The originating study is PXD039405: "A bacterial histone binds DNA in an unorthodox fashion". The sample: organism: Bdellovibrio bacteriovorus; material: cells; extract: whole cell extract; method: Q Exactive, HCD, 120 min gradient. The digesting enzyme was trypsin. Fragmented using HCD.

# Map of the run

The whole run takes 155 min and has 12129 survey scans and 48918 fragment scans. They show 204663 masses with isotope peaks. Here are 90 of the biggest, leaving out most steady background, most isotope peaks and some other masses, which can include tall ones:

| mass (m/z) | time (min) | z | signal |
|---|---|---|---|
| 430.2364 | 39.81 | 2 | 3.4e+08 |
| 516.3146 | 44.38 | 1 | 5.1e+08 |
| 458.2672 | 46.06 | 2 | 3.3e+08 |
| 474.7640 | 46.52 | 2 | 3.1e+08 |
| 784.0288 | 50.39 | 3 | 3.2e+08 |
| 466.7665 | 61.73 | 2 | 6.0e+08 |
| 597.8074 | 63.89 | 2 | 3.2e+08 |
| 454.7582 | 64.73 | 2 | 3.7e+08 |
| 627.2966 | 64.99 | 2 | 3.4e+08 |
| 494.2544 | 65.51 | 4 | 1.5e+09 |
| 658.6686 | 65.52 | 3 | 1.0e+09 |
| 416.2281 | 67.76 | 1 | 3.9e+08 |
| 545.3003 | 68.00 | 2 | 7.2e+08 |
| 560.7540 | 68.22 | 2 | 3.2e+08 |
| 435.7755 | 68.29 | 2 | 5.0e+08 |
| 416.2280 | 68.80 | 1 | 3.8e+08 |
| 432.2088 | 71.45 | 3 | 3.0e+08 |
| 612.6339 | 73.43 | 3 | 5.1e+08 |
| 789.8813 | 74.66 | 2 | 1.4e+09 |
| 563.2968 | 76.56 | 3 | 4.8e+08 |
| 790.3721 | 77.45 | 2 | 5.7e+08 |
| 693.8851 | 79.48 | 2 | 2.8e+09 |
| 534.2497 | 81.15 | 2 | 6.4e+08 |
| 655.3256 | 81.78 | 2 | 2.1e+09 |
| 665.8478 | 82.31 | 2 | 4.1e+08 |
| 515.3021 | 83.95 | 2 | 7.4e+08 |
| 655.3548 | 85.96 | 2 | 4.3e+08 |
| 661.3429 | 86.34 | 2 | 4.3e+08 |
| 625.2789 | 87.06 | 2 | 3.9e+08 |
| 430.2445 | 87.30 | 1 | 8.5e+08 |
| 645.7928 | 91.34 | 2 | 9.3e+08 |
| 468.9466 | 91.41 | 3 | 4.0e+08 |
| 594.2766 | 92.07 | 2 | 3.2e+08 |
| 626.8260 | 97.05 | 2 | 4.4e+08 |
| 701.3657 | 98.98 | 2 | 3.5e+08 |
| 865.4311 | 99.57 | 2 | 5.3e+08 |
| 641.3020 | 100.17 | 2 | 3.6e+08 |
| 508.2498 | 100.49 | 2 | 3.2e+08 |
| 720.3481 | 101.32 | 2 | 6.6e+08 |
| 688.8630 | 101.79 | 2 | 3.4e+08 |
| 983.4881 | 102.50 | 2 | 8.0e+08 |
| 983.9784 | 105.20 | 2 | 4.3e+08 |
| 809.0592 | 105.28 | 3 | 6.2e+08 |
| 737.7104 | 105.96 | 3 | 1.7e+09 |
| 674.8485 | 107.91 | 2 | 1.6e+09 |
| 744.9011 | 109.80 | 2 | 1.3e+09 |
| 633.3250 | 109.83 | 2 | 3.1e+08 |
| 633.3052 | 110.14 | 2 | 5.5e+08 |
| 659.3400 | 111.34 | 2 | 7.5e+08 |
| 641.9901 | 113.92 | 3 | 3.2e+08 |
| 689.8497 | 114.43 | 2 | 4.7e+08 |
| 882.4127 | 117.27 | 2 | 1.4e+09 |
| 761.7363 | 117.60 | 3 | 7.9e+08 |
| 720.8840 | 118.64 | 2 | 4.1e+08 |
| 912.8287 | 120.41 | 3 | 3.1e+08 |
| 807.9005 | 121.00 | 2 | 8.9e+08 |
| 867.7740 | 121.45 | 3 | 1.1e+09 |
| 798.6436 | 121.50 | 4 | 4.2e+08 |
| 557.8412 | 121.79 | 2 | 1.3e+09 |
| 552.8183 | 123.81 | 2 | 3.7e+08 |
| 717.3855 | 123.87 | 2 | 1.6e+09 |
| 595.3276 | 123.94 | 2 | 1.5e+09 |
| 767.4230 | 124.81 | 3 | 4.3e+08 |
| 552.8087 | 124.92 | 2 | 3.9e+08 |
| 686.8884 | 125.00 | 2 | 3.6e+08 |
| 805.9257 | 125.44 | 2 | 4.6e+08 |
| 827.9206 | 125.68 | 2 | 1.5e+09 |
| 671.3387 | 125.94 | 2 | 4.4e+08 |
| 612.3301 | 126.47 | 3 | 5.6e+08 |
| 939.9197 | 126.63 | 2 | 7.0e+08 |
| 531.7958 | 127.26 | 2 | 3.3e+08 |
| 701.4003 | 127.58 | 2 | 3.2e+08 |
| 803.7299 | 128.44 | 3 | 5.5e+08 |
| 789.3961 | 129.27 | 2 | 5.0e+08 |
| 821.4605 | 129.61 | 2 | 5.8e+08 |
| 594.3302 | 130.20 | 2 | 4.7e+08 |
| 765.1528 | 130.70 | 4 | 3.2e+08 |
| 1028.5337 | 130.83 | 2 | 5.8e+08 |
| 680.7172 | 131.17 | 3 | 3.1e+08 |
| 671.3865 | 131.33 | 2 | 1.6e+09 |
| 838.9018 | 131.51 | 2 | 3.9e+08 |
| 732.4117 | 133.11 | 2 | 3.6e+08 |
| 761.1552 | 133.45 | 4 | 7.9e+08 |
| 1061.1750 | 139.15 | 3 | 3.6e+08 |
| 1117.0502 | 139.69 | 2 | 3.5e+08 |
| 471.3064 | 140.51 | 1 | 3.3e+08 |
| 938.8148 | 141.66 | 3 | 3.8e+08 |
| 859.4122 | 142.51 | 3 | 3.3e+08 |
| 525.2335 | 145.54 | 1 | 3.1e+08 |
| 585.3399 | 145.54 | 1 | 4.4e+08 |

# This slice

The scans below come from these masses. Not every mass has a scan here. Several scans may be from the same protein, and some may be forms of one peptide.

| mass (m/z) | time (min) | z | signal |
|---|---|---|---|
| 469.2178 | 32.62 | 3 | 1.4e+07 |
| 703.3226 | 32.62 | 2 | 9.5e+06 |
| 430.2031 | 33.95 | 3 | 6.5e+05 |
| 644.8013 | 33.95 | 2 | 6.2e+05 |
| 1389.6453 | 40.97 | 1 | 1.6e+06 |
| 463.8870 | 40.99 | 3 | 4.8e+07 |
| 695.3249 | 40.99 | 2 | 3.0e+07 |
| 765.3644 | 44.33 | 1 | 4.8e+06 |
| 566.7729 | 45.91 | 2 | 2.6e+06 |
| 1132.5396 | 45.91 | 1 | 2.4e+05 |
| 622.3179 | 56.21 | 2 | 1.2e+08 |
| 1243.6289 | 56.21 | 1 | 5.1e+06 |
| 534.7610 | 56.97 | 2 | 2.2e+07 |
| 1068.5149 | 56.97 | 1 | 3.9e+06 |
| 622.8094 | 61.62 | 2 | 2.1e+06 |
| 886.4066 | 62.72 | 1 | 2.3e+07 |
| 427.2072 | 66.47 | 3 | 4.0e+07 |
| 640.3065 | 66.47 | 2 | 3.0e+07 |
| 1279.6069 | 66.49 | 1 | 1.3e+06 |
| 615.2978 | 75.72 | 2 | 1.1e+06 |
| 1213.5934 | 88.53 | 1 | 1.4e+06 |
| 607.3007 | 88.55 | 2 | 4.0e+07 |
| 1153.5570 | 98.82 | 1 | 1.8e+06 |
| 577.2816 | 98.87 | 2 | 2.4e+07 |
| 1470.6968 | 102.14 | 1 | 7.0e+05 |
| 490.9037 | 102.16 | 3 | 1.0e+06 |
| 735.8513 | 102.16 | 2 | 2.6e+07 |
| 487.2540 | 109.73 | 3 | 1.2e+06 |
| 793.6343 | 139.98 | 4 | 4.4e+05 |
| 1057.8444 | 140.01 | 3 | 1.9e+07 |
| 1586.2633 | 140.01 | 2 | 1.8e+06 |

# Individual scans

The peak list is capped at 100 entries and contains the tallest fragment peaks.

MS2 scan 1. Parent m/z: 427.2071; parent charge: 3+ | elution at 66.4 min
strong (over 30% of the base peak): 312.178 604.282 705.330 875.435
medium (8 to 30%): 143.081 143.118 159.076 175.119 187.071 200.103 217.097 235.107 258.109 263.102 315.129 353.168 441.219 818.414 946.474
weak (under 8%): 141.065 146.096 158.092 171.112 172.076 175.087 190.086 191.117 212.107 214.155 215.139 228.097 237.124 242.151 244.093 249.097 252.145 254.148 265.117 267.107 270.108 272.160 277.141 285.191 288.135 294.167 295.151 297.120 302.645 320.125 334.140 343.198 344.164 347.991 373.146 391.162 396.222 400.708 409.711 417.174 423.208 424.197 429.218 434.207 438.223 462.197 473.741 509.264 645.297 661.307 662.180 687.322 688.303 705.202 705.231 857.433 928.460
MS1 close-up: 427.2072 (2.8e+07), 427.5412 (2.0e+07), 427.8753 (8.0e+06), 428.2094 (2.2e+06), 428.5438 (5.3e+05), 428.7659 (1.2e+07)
Rank 1: FDAAGITYEHR 0.99
Source protein: Isocitrate dehydrogenase [NADP] (icdA, Q6MH39)
Matched peaks: 143.08 [internal AA]; 143.12 [internal GI-CO]; 158.09 [y1-NH3]; 159.08 [internal DA-CO]; 171.11 [internal GI]; 175.12 [y1]; 187.07 [internal DA]; 200.10 [internal AAG]; 212.11 [y3-H2O 2+]; 215.14 [internal IT]; 235.11 [a2]; 237.12 [internal TY-CO]; 242.15 [internal AGI]; 249.10 [internal EH-H2O]; 254.15 [internal GIT-H2O]; 258.11 [internal DAA]; 263.10 [b2]; 265.12 [internal TY]; 267.11 [internal EH]; 272.16 [internal GIT]; 294.17 [y2-H2O]; 295.15 [y2-NH3]; 302.65 [y4 2+]; 312.18 [y2]; 315.13 [internal DAAG]; 334.14 [b3]; 343.20 [internal AGIT]; 344.16 [y5-H2O 2+]; 353.17 [y5 2+]; 400.71 [y6-H2O 2+]; 409.71 [y6 2+]; 423.21 [y3-H2O]; 424.20 [y3-NH3]; 429.22 [y7-H2O 2+]; 438.22 [y7 2+]; 441.22 [y3]; 462.20 [b5]; 473.74 [y8 2+]; 509.26 [y9 2+]; 604.28 [y4]; 687.32 [y5-H2O]; 688.30 [y5-NH3]; 705.33 [y5]; 818.41 [y6]; 857.43 [y7-H2O]; 875.44 [y7]; 928.46 [y8-H2O]; 946.47 [y8]

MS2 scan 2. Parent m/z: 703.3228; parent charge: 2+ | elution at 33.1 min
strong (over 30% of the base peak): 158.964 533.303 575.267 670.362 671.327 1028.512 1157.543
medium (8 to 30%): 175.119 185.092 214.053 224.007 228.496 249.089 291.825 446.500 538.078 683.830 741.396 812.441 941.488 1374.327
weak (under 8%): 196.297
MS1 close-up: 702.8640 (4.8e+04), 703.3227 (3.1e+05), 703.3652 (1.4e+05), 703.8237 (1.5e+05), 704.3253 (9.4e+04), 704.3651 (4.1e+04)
Rank 1: TM[Oxidation]ESEAAHGTVTR 0.99
Source protein: Isocitrate dehydrogenase [NADP] (icdA, Q6MH39)
Matched peaks: 175.12 [y1]; 185.09 [b2-CH4SO]; 249.09 [b2]; 533.30 [y5]; 670.36 [y6]; 671.33 [precursor-CH4SO 2+]; 741.40 [y7]; 812.44 [y8]; 941.49 [y9]; 1028.51 [y10]; 1157.54 [y11]

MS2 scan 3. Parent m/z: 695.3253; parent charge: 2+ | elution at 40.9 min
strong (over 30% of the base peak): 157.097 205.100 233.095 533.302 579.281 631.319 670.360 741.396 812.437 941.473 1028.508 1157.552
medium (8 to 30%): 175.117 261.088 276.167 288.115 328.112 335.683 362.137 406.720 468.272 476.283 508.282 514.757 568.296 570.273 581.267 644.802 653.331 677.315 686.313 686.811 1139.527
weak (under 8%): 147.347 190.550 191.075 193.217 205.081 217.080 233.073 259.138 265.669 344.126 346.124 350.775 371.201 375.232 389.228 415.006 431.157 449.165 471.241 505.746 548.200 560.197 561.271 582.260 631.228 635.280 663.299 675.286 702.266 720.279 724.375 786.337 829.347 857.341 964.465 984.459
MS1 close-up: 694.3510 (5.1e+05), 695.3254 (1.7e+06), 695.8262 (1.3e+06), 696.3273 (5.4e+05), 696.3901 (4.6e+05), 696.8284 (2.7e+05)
Relative to scan 2, the neutral mass is about 16.00 Da lighter. Shared peaks include scan 2's y1, y5, y6, y7, y8, y9, y10 and y11. Shifted by that mass: scan 2's b2 to 233.10.
Rank 1: TMESEAAHGTVTR 0.99
Source protein: Isocitrate dehydrogenase [NADP] (icdA, Q6MH39)
Matched peaks: 175.12 [y1]; 205.10 [a2]; 217.08 [internal ES]; 233.10 [b2]; 259.14 [y2-NH3]; 261.09 [internal ME]; 276.17 [y2]; 288.12 [internal SEA]; 328.11 [internal ESE-H2O]; 335.68 [y6 2+]; 344.13 [b3-H2O]; 346.12 [internal ESE]; 362.14 [b3]; 371.20 [y7 2+]; 375.23 [y3]; 406.72 [y8 2+]; 431.16 [b4-H2O]; 449.17 [b4]; 471.24 [y9 2+]; 476.28 [y4]; 505.75 [y10-H2O 2+]; 514.76 [y10 2+]; 533.30 [y5]; 560.20 [b5-H2O]; 570.27 [y11-H2O 2+]; 579.28 [y11 2+]; 631.23 [b6-H2O]; 644.80 [y12 2+]; 653.33 [y6-NH3]; 670.36 [y6]; 686.31 [precursor-H2O 2+]; 686.81 [precursor-NH3 2+]; 702.27 [b7-H2O]; 720.28 [b7]; 724.38 [y7-NH3]; 741.40 [y7]; 812.44 [y8]; 829.35 [a8]; 857.34 [b8]; 941.47 [y9]; 1028.51 [y10]; 1139.53 [y11-H2O]; 1157.55 [y11]

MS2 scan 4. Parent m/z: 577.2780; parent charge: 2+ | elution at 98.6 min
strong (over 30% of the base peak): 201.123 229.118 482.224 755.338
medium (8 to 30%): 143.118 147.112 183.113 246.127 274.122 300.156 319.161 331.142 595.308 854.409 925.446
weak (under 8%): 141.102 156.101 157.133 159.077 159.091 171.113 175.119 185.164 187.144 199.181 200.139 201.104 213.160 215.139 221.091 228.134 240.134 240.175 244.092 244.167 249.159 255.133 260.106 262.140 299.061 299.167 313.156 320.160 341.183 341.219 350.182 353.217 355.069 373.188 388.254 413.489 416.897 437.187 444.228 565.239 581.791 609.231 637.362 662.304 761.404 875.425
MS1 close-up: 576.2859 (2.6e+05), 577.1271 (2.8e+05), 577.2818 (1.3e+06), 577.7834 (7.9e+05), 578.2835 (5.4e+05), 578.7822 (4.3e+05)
Rank 1: DLAVC[Carbamidomethyl]IYGDK 0.90
Source protein: Isocitrate dehydrogenase [NADP] (icdA, Q6MH39)
Matched peaks: 143.12 [internal AV-CO]; 147.11 [y1]; 171.11 [internal AV]; 201.12 [a2]; 221.09 [internal YG]; 229.12 [b2]; 246.13 [internal C[Carbamidomethyl]I-CO]; 260.11 [internal VC[Carbamidomethyl]]; 262.14 [y2]; 274.12 [internal C[Carbamidomethyl]I]; 300.16 [b3]; 319.16 [y3]; 331.14 [internal AVC[Carbamidomethyl]]; 373.19 [internal VC[Carbamidomethyl]I]; 437.19 [internal C[Carbamidomethyl]IY]; 444.23 [internal LAVC[Carbamidomethyl]]; 482.22 [y4]; 595.31 [y5]; 755.34 [y6]; 854.41 [y7]; 925.45 [y8]

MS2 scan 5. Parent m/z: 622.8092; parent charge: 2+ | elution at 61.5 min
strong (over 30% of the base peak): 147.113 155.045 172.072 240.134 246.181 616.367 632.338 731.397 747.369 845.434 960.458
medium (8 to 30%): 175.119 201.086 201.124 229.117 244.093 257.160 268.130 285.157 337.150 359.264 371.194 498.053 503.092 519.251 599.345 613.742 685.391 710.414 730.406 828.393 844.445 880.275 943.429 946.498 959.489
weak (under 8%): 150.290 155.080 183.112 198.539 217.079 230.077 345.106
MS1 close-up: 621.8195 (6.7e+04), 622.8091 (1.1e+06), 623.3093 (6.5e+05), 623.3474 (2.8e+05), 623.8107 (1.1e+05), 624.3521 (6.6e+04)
Rank 1: GNLDNN[Deamidated]QELVK 0.60 / GNLDN[Deamidated]NQELVK 0.35
The site of the modification is ambiguous.
Source protein: Isocitrate dehydrogenase [NADP] (icdA, Q6MH39)
Matched peaks, taking the likeliest candidate: 147.11 [y1]; 155.05 [b2-NH3]; 172.07 [b2]; 201.12 [internal LD-CO]; 229.12 [internal LD]; 230.08 [internal DN]; 244.09 [internal N[Deamidated]Q]; 246.18 [y2]; 257.16 [a3]; 268.13 [b3-NH3]; 285.16 [b3]; 345.11 [internal DNN[Deamidated]]; 359.26 [y3]; 371.19 [internal QEL]; 599.35 [y5-NH3]; 616.37 [y5]; 731.40 [y6]; 845.43 [y7]; 943.43 [y8-NH3]; 960.46 [y8]

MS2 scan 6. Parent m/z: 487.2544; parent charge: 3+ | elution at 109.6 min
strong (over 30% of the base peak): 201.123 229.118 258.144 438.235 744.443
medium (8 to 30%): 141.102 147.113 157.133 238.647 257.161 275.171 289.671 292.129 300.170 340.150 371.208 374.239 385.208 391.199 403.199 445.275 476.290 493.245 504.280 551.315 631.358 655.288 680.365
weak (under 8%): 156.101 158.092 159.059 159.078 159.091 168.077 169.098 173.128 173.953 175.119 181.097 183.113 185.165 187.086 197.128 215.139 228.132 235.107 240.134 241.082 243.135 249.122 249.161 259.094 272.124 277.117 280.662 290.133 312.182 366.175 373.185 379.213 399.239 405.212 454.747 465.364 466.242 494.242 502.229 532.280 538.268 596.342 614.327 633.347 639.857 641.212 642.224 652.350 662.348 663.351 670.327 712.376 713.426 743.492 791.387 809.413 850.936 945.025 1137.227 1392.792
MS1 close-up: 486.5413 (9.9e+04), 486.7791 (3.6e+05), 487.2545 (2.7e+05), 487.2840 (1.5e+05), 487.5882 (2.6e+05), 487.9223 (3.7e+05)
Rank 1: FKDIFEEIYQK 0.99
Source protein: Isocitrate dehydrogenase [NADP] (icdA, Q6MH39)
Matched peaks: 147.11 [y1]; 257.16 [y2-H2O]; 258.14 [y2-NH3]; 275.17 [y2]; 373.19 [b3-H2O]; 391.20 [b3]; 405.21 [y6 2+]; 438.24 [y3]; 476.29 [a4]; 504.28 [b4]; 551.32 [y4]; 633.35 [b5-H2O]; 662.35 [y5-H2O]; 680.37 [y5]; 791.39 [y6-H2O]; 809.41 [y6]

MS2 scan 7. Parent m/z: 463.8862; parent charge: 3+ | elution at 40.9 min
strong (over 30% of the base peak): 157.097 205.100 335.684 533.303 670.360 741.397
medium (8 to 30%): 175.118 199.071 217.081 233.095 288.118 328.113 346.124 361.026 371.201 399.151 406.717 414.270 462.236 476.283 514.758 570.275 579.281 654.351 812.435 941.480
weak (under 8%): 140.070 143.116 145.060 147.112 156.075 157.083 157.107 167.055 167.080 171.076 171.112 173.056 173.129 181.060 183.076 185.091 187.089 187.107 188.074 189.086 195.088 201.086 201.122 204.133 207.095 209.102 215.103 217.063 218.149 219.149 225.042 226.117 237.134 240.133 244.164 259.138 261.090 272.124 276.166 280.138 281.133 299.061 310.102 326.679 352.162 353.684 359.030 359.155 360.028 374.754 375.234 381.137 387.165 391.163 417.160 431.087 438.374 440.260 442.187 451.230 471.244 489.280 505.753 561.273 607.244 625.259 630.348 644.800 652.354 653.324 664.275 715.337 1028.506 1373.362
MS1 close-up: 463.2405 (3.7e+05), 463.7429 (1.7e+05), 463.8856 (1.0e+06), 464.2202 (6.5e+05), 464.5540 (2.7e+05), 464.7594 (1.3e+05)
Same neutral mass as scan 3, in a different charge state and at about the same time. Shared peaks include scan 3's y8, y8 2+, y9, y9 2+, y10, y10 2+, y11 2+ and y12 2+.
Rank 1: TMESEAAHGTVTR 0.99
Source protein: Isocitrate dehydrogenase [NADP] (icdA, Q6MH39)
Matched peaks: 157.11 [y1-H2O]; 173.13 [internal TV-CO]; 175.12 [y1]; 183.08 [internal EA-H2O]; 189.09 [internal ES-CO]; 195.09 [internal HG]; 199.07 [internal ES-H2O]; 201.09 [internal EA]; 201.12 [internal TV]; 205.10 [a2]; 209.10 [internal AH]; 217.08 [internal ES]; 233.10 [b2]; 259.14 [y2-NH3]; 261.09 [internal ME]; 272.12 [internal EAA]; 276.17 [y2]; 280.14 [internal AAH]; 288.12 [internal SEA]; 326.68 [y6-H2O 2+]; 328.11 [internal ESE-H2O]; 335.68 [y6 2+]; 346.12 [internal ESE]; 359.16 [internal SEAA]; 371.20 [y7 2+]; 375.23 [y3]; 406.72 [y8 2+]; 417.16 [internal ESEA]; 462.24 [y9-H2O 2+]; 471.24 [y9 2+]; 476.28 [y4]; 505.75 [y10-H2O 2+]; 514.76 [y10 2+]; 533.30 [y5]; 570.28 [y11-H2O 2+]; 579.28 [y11 2+]; 644.80 [y12 2+]; 652.35 [y6-H2O]; 670.36 [y6]; 741.40 [y7]; 812.44 [y8]; 941.48 [y9]; 1028.51 [y10]

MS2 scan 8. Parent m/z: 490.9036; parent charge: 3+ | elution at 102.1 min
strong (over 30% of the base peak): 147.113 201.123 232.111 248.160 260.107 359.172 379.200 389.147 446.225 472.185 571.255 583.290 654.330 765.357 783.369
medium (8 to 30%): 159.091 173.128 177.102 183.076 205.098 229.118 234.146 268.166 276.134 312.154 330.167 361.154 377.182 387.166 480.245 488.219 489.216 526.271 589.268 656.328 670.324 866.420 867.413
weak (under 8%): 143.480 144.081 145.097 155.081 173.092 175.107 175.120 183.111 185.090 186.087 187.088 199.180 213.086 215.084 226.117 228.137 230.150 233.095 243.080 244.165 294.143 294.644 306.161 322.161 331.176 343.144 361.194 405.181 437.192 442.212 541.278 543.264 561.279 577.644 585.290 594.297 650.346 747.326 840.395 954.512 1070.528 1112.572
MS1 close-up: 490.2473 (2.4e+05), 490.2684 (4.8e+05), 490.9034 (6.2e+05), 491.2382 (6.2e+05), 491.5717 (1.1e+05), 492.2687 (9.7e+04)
Rank 1: VC[Carbamidomethyl]VETVEAGFMTK 0.99
Source protein: Isocitrate dehydrogenase [NADP] (icdA, Q6MH39)
Matched peaks: 147.11 [y1]; 173.13 [internal TV-CO]; 177.10 [internal GF-CO]; 183.11 [internal TV-H2O]; 201.12 [internal TV]; 205.10 [internal GF]; 215.08 [internal MT-H2O]; 229.12 [internal VE]; 230.15 [y2-H2O]; 232.11 [a2]; 233.10 [internal MT]; 248.16 [y2]; 260.11 [b2]; 276.13 [internal AGF]; 312.15 [internal VET-H2O]; 330.17 [internal VET]; 331.18 [a3]; 359.17 [b3]; 361.19 [y3-H2O]; 379.20 [y3]; 389.15 [internal C[Carbamidomethyl]VE]; 488.22 [b4]; 526.27 [y4]; 571.26 [b5-H2O]; 583.29 [y5]; 589.27 [b5]; 654.33 [y6]; 670.32 [b6-H2O]; 765.36 [y7-H2O]; 783.37 [y7]

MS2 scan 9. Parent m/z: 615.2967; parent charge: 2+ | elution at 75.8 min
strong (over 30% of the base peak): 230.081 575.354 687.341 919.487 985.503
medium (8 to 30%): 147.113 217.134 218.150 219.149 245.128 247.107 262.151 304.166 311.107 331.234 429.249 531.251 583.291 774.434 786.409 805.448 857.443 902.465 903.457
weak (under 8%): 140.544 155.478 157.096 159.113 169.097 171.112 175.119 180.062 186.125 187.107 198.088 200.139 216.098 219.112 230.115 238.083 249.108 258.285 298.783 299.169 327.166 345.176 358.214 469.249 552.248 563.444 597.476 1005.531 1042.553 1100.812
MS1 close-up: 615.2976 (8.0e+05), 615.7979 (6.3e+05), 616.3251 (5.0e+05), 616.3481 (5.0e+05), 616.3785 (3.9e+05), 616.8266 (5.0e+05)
Rank 1: YM[Oxidation]NTEPFLAK 0.99
Source protein: Isocitrate dehydrogenase [NADP] (icdA, Q6MH39)
Matched peaks: 147.11 [y1]; 200.14 [y2-H2O]; 218.15 [y2]; 247.11 [b2-CH4SO]; 311.11 [b2]; 331.23 [y3]; 358.21 [internal PFL]; 429.25 [internal PFLA]; 575.35 [y5]; 805.45 [y7]; 902.47 [y8-NH3]; 919.49 [y8]

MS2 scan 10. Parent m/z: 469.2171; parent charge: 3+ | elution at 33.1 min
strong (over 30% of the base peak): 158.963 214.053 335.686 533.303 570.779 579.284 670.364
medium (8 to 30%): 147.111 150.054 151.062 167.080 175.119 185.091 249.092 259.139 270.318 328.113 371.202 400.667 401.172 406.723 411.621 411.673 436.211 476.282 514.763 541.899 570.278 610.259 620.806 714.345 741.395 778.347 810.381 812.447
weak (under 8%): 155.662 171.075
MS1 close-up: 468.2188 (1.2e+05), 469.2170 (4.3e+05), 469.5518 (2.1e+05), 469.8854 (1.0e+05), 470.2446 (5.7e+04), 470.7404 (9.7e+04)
The same neutral mass as scan 2, at another charge and at about the same time. Recurring here: that scan's b2, y1, y5, y6, y7 and y8.
Rank 1: TM[Oxidation]ESEAAHGTVTR 0.99
Source protein: Isocitrate dehydrogenase [NADP] (icdA, Q6MH39)
Matched peaks: 175.12 [y1]; 185.09 [b2-CH4SO]; 249.09 [b2]; 259.14 [y2-NH3]; 335.69 [y6 2+]; 371.20 [y7 2+]; 406.72 [y8 2+]; 476.28 [y4]; 514.76 [y10 2+]; 533.30 [y5]; 570.28 [y11-H2O 2+]; 570.78 [y11-NH3 2+]; 579.28 [y11 2+]; 670.36 [y6]; 741.40 [y7]; 812.45 [y8]

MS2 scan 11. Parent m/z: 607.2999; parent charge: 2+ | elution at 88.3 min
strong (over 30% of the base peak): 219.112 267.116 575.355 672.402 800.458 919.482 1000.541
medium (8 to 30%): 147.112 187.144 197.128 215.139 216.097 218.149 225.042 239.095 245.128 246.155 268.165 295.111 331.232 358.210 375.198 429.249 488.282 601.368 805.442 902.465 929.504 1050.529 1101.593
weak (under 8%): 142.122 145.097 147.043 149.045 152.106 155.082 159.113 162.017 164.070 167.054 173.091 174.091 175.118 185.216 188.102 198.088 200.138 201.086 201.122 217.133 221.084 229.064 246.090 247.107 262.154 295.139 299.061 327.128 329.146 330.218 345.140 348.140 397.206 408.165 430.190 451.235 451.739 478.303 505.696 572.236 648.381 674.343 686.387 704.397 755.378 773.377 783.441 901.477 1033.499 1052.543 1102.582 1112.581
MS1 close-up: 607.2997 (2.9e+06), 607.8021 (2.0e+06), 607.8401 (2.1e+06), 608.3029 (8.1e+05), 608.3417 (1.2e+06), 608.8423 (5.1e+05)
Compared with scan 9, the neutral mass is about 15.99 Da lighter. Recurring here: scan 9's y1, y2, y3, y5, y7 and y8. Moved by the same mass: scan 9's b2 to 295.11.
Rank 1: YMNTEPFLAK 0.99
Source protein: Isocitrate dehydrogenase [NADP] (icdA, Q6MH39)
Matched peaks: 147.11 [y1]; 200.14 [y2-H2O]; 201.12 [y2-NH3]; 218.15 [y2]; 267.12 [a2]; 295.11 [b2]; 327.13 [internal NTE-H2O]; 331.23 [y3]; 345.14 [internal NTE]; 358.21 [internal PFL]; 429.25 [internal PFLA]; 451.74 [y8-NH3 2+]; 478.30 [y4]; 575.36 [y5]; 686.39 [y6-H2O]; 704.40 [y6]; 805.44 [y7]; 901.48 [y8-H2O]; 902.47 [y8-NH3]; 919.48 [y8]; 1033.50 [y9-NH3]; 1050.53 [y9]

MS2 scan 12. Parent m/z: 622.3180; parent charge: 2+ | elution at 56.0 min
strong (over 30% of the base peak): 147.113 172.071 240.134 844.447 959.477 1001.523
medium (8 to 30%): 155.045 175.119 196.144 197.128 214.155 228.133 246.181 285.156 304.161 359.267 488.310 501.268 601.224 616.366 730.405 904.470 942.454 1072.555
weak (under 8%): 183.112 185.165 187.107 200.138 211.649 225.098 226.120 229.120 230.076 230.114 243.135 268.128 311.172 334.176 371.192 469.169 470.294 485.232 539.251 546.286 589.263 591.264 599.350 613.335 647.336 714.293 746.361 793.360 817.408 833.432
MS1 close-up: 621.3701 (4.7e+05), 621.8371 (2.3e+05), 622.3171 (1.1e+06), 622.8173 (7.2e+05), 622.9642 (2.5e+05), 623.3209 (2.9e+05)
Rank 1: GNLDNNQELVK 0.99
Source protein: Isocitrate dehydrogenase [NADP] (icdA, Q6MH39)
Matched peaks: 147.11 [y1]; 155.05 [b2-NH3]; 172.07 [b2]; 200.14 [internal NL-CO]; 228.13 [internal NL]; 229.12 [internal LD]; 230.08 [internal DN]; 243.14 [internal EL]; 246.18 [y2]; 268.13 [b3-NH3]; 285.16 [b3]; 359.27 [y3]; 371.19 [internal QEL]; 470.29 [y4-H2O]; 485.23 [internal NQEL]; 488.31 [y4]; 616.37 [y5]; 730.41 [y6]; 844.45 [y7]; 942.45 [y8-NH3]; 959.48 [y8]; 1072.56 [y9]

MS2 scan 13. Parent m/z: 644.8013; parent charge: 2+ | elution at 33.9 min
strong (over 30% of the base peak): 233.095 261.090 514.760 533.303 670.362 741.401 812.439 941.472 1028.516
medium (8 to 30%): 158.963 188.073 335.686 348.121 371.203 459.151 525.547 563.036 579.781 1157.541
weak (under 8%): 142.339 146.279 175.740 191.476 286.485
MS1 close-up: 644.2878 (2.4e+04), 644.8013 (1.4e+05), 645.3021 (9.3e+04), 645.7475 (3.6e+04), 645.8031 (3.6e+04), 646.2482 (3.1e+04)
Compared with scan 3, this peptide measures about 101.05 Da lighter. The peaks in common include scan 3's y6 2+, y7, y7 2+, y8, y9, y10, y10 2+ and y11. Shifted by that mass: that scan's b3 to 261.09 (b2 here), b4 to 348.12 (b3 here).
Rank 1: MESEAAHGTVTR 0.99
Source protein: Isocitrate dehydrogenase [NADP] (icdA, Q6MH39)
Matched peaks: 233.10 [a2]; 261.09 [b2]; 335.69 [y6 2+]; 348.12 [b3]; 371.20 [y7 2+]; 459.15 [b4-H2O]; 514.76 [y10 2+]; 533.30 [y5]; 670.36 [y6]; 741.40 [y7]; 812.44 [y8]; 941.47 [y9]; 1028.52 [y10]; 1157.54 [y11]

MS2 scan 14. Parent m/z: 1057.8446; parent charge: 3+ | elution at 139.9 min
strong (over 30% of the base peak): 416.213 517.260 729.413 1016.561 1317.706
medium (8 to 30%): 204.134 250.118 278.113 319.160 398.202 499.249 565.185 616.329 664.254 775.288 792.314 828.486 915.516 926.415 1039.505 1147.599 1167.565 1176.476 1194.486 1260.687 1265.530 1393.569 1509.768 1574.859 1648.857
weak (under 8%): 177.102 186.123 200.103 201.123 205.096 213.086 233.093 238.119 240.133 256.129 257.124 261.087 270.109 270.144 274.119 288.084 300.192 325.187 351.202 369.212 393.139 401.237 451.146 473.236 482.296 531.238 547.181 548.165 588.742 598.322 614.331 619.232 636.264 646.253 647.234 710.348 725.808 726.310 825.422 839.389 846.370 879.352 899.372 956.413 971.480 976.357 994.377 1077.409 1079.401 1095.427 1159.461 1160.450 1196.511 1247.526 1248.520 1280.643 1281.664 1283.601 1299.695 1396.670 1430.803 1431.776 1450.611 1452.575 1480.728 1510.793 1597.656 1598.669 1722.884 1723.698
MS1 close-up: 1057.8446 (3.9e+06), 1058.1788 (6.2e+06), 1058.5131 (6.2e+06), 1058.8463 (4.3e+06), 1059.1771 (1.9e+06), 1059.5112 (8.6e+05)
Rank 1: NYDGDVQSDTVAQGFGSLGLMTSVLVTPDGK 0.99
Source protein: Isocitrate dehydrogenase [NADP] (icdA, Q6MH39)
Matched peaks: 177.10 [internal GF-CO]; 186.12 [y2-H2O]; 200.10 [internal AQ]; 201.12 [internal TV]; 204.13 [y2]; 205.10 [internal GF]; 213.09 [internal PD]; 233.09 [internal MT]; 250.12 [a2]; 257.12 [internal AQG]; 261.09 [b2-NH3]; 270.11 [internal PDG]; 278.11 [b2]; 288.08 [internal DGD]; 300.19 [internal SVL]; 319.16 [y3]; 393.14 [b3]; 398.20 [y4-H2O]; 401.24 [internal TSVL]; 416.21 [y4]; 451.15 [internal YDGD]; 499.25 [y5-H2O]; 517.26 [y5]; 547.18 [b5-H2O]; 548.17 [b5-NH3]; 565.19 [b5]; 598.32 [y6-H2O]; 616.33 [y6]; 636.26 [a6]; 646.25 [b6-H2O]; 647.23 [b6-NH3]; 664.25 [b6]; 729.41 [y7]; 775.29 [b7-NH3]; 792.31 [b7]; 828.49 [y8]; 879.35 [b8]; 915.52 [y9]; 976.36 [b9-H2O]; 994.38 [b9]; 1016.56 [y10]; 1077.41 [b10-H2O]; 1095.43 [b10]; 1147.60 [y11]; 1176.48 [b11-H2O]; 1194.49 [b11]; 1247.53 [b12-H2O]; 1260.69 [y12]; 1265.53 [b12]; 1299.70 [y13-H2O]; 1317.71 [y13]; 1393.57 [b13]; 1430.80 [y14]; 1450.61 [b14]; 1574.86 [y16]; 1597.66 [b15]; 1598.67 [b15 isotope]; 1723.70 [b17-H2O]

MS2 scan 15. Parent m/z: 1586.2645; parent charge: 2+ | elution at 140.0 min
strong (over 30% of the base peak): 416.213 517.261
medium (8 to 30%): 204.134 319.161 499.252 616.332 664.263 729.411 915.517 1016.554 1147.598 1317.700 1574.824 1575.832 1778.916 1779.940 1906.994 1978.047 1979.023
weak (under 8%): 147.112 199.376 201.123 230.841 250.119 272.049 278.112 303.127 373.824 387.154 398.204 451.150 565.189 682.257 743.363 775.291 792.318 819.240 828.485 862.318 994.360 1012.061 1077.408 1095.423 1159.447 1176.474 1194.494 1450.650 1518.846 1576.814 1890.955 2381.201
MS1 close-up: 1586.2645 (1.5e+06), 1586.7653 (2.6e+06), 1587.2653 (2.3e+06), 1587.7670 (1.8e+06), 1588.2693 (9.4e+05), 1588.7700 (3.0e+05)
The same neutral mass as scan 14, at another charge and at about the same time. Shared peaks include scan 14's y5, y6, y7, y8, y9, y10, y11 and y13.
Rank 1: NYDGDVQSDTVAQGFGSLGLMTSVLVTPDGK 0.99
Source protein: Isocitrate dehydrogenase [NADP] (icdA, Q6MH39)
Matched peaks: 147.11 [y1]; 201.12 [internal TV]; 204.13 [y2]; 250.12 [a2]; 278.11 [b2]; 319.16 [y3]; 398.20 [y4-H2O]; 416.21 [y4]; 499.25 [y5-H2O]; 517.26 [y5]; 565.19 [b5]; 616.33 [y6]; 664.26 [b6]; 729.41 [y7]; 775.29 [b7-NH3]; 792.32 [b7]; 828.49 [y8]; 862.32 [b8-NH3]; 915.52 [y9]; 994.36 [b9]; 1016.55 [y10]; 1077.41 [b10-H2O]; 1095.42 [b10]; 1147.60 [y11]; 1176.47 [b11-H2O]; 1194.49 [b11]; 1317.70 [y13]; 1574.82 [y16]; 1575.83 [y16 isotope]; 1778.92 [y18]; 1906.99 [y19]; 1978.05 [y20]

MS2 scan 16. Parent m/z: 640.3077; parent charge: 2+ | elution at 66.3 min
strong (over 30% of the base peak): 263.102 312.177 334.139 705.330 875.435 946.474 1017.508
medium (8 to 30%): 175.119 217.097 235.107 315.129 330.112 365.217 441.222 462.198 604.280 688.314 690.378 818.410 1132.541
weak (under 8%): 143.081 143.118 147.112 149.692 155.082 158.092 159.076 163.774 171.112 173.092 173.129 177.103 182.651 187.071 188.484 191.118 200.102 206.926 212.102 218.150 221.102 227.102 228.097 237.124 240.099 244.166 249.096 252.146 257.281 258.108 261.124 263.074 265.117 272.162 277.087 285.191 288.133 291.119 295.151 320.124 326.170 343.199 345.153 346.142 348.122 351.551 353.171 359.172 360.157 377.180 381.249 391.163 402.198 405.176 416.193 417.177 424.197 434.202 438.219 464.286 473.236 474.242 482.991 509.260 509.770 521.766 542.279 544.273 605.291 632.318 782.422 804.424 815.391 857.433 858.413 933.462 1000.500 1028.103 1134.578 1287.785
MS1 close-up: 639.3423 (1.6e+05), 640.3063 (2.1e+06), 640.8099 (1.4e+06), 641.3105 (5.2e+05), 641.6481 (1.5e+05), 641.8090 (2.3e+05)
The same neutral mass as scan 1, at another charge and at about the same time. Shared peaks include scan 1's y4, y5, y5 2+, y6, y7, y7 2+, y8 and y9 2+.
Rank 1: FDAAGITYEHR 0.99
Source protein: Isocitrate dehydrogenase [NADP] (icdA, Q6MH39)
Matched peaks: 143.08 [internal AA]; 143.12 [internal GI-CO]; 158.09 [y1-NH3]; 159.08 [internal DA-CO]; 171.11 [internal GI]; 175.12 [y1]; 187.07 [internal DA]; 200.10 [internal AAG]; 235.11 [a2]; 237.12 [internal TY-CO]; 258.11 [internal DAA]; 263.10 [b2]; 265.12 [internal TY]; 272.16 [internal GIT]; 295.15 [y2-NH3]; 312.18 [y2]; 315.13 [internal DAAG]; 334.14 [b3]; 343.20 [internal AGIT]; 353.17 [y5 2+]; 377.18 [a4]; 405.18 [b4]; 424.20 [y3-NH3]; 434.20 [a5]; 438.22 [y7 2+]; 441.22 [y3]; 462.20 [b5]; 509.26 [y9 2+]; 604.28 [y4]; 705.33 [y5]; 818.41 [y6]; 857.43 [y7-H2O]; 858.41 [y7-NH3]; 875.44 [y7]; 946.47 [y8]; 1017.51 [y9]; 1132.54 [y10]
Probable co-eluting peptide: EAM[Oxidation]ENPEVFAK (2+), giving 147.11 [y1]; 218.15 [y2]; 348.12 [b3]; 365.22 [y3]; 464.29 [y4]; 690.38 [y6]; 804.42 [y7]; 933.46 [y8]

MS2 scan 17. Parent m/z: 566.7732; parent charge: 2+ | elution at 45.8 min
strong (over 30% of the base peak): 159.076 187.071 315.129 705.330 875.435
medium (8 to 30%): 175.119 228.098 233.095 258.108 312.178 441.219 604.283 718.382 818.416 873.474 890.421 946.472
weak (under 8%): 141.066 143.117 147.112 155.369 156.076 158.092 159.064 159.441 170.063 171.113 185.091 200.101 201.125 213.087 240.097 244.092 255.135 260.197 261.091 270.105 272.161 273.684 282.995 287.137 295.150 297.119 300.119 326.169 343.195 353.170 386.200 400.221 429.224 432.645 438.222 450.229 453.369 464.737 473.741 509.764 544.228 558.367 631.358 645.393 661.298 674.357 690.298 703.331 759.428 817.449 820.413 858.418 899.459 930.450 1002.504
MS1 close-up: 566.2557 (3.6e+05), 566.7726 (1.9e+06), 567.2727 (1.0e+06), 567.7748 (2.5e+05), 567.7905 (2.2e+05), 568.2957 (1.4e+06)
Compared with scan 1, this peptide measures about 147.07 Da lighter. The peaks in common include scan 1's y4, y5, y5 2+, y6, y7, y7 2+, y8 and y8 2+. Shifted by that mass: scan 1's b3 to 187.07 (b2 here), b5 to 315.13 (b4 here).
Rank 1: DAAGITYEHR 0.99
Source protein: Isocitrate dehydrogenase [NADP] (icdA, Q6MH39)
Matched peaks: 143.12 [internal GI-CO]; 158.09 [y1-NH3]; 159.08 [a2]; 171.11 [internal GI]; 175.12 [y1]; 187.07 [b2]; 200.10 [internal AAG]; 240.10 [b3-H2O]; 258.11 [b3]; 272.16 [internal GIT]; 287.14 [a4]; 295.15 [y2-NH3]; 297.12 [b4-H2O]; 312.18 [y2]; 315.13 [b4]; 343.20 [internal AGIT]; 353.17 [y5 2+]; 438.22 [y7 2+]; 441.22 [y3]; 464.74 [y8-H2O 2+]; 473.74 [y8 2+]; 604.28 [y4]; 705.33 [y5]; 818.42 [y6]; 875.44 [y7]; 946.47 [y8]

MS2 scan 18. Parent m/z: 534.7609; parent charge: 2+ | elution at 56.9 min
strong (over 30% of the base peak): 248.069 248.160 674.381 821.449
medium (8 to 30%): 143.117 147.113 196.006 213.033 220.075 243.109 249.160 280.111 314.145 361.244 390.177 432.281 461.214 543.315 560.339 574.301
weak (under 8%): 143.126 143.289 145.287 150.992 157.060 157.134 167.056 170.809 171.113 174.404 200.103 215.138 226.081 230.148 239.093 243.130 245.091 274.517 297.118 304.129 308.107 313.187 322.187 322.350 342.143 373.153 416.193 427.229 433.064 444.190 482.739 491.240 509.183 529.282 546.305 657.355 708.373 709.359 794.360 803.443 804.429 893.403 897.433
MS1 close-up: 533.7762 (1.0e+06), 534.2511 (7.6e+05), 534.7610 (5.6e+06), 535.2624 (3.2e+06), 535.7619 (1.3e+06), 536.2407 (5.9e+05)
Rank 1: SC[Carbamidomethyl]FNQALTK 0.99
Source protein: Isocitrate dehydrogenase [NADP] (icdA, Q6MH39)
Matched peaks: 147.11 [y1]; 200.10 [internal QA]; 215.14 [internal LT]; 220.08 [a2]; 230.15 [y2-H2O]; 243.11 [internal NQ]; 248.07 [b2]; 248.16 [y2]; 280.11 [internal C[Carbamidomethyl]F-CO]; 308.11 [internal C[Carbamidomethyl]F]; 313.19 [internal QAL]; 314.15 [internal NQA]; 361.24 [y3]; 390.18 [internal FNQ]; 427.23 [internal NQAL]; 432.28 [y4]; 461.21 [internal FNQA]; 491.24 [y8 2+]; 509.18 [b4]; 543.32 [y5-NH3]; 560.34 [y5]; 657.36 [y6-NH3]; 674.38 [y6]; 803.44 [y7-H2O]; 804.43 [y7-NH3]; 821.45 [y7]

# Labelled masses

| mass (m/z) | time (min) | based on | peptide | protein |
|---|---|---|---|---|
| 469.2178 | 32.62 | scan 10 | TM[Oxidation]ESEAAHGTVTR | icdA |
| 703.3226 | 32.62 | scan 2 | TM[Oxidation]ESEAAHGTVTR | icdA |
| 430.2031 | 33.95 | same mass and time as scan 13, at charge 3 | MESEAAHGTVTR | icdA |
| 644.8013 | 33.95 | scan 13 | MESEAAHGTVTR | icdA |
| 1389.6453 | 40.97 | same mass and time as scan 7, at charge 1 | TMESEAAHGTVTR | icdA |
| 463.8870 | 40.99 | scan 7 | TMESEAAHGTVTR | icdA |
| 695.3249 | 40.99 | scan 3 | TMESEAAHGTVTR | icdA |
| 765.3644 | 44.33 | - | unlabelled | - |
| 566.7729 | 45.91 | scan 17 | DAAGITYEHR | icdA |
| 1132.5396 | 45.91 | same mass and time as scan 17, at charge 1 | DAAGITYEHR | icdA |
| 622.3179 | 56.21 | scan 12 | GNLDNNQELVK | icdA |
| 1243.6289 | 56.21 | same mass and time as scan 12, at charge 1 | GNLDNNQELVK | icdA |
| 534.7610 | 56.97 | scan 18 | SC[Carbamidomethyl]FNQALTK | icdA |
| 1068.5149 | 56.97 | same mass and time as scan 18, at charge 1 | SC[Carbamidomethyl]FNQALTK | icdA |
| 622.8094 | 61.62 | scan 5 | GNLDNN[Deamidated]QELVK (site uncertain) | icdA |
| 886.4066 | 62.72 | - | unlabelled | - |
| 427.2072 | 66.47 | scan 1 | FDAAGITYEHR | icdA |
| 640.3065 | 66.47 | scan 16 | FDAAGITYEHR | icdA |
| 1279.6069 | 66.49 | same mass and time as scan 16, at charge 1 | FDAAGITYEHR | icdA |
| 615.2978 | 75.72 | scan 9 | YM[Oxidation]NTEPFLAK | icdA |
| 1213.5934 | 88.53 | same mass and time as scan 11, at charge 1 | YMNTEPFLAK | icdA |
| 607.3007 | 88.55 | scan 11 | YMNTEPFLAK | icdA |
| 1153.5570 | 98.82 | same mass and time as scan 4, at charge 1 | DLAVC[Carbamidomethyl]IYGDK | icdA |
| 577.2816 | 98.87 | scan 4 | DLAVC[Carbamidomethyl]IYGDK | icdA |
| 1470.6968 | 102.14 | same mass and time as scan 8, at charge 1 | VC[Carbamidomethyl]VETVEAGFMTK | icdA |
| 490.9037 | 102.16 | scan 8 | VC[Carbamidomethyl]VETVEAGFMTK | icdA |
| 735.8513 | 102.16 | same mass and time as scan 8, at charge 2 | VC[Carbamidomethyl]VETVEAGFMTK | icdA |
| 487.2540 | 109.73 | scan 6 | FKDIFEEIYQK | icdA |
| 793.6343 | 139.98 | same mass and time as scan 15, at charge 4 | NYDGDVQSDTVAQGFGSLGLMTSVLVTPDGK | icdA |
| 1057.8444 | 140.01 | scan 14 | NYDGDVQSDTVAQGFGSLGLMTSVLVTPDGK | icdA |
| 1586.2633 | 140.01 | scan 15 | NYDGDVQSDTVAQGFGSLGLMTSVLVTPDGK | icdA |

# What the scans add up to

- Scans 1, 2, 3, 4, 5, 6, 7, 8, 9, 10, 11, 12, 13, 14, 15, 16, 17 and 18: 11 peptides of Isocitrate dehydrogenase [NADP] (icdA, Q6MH39). These scans cover residues 194-202, 222-232, 238-248, 270-313, 343-353, 361-383 and 389-398 of its 409 residues.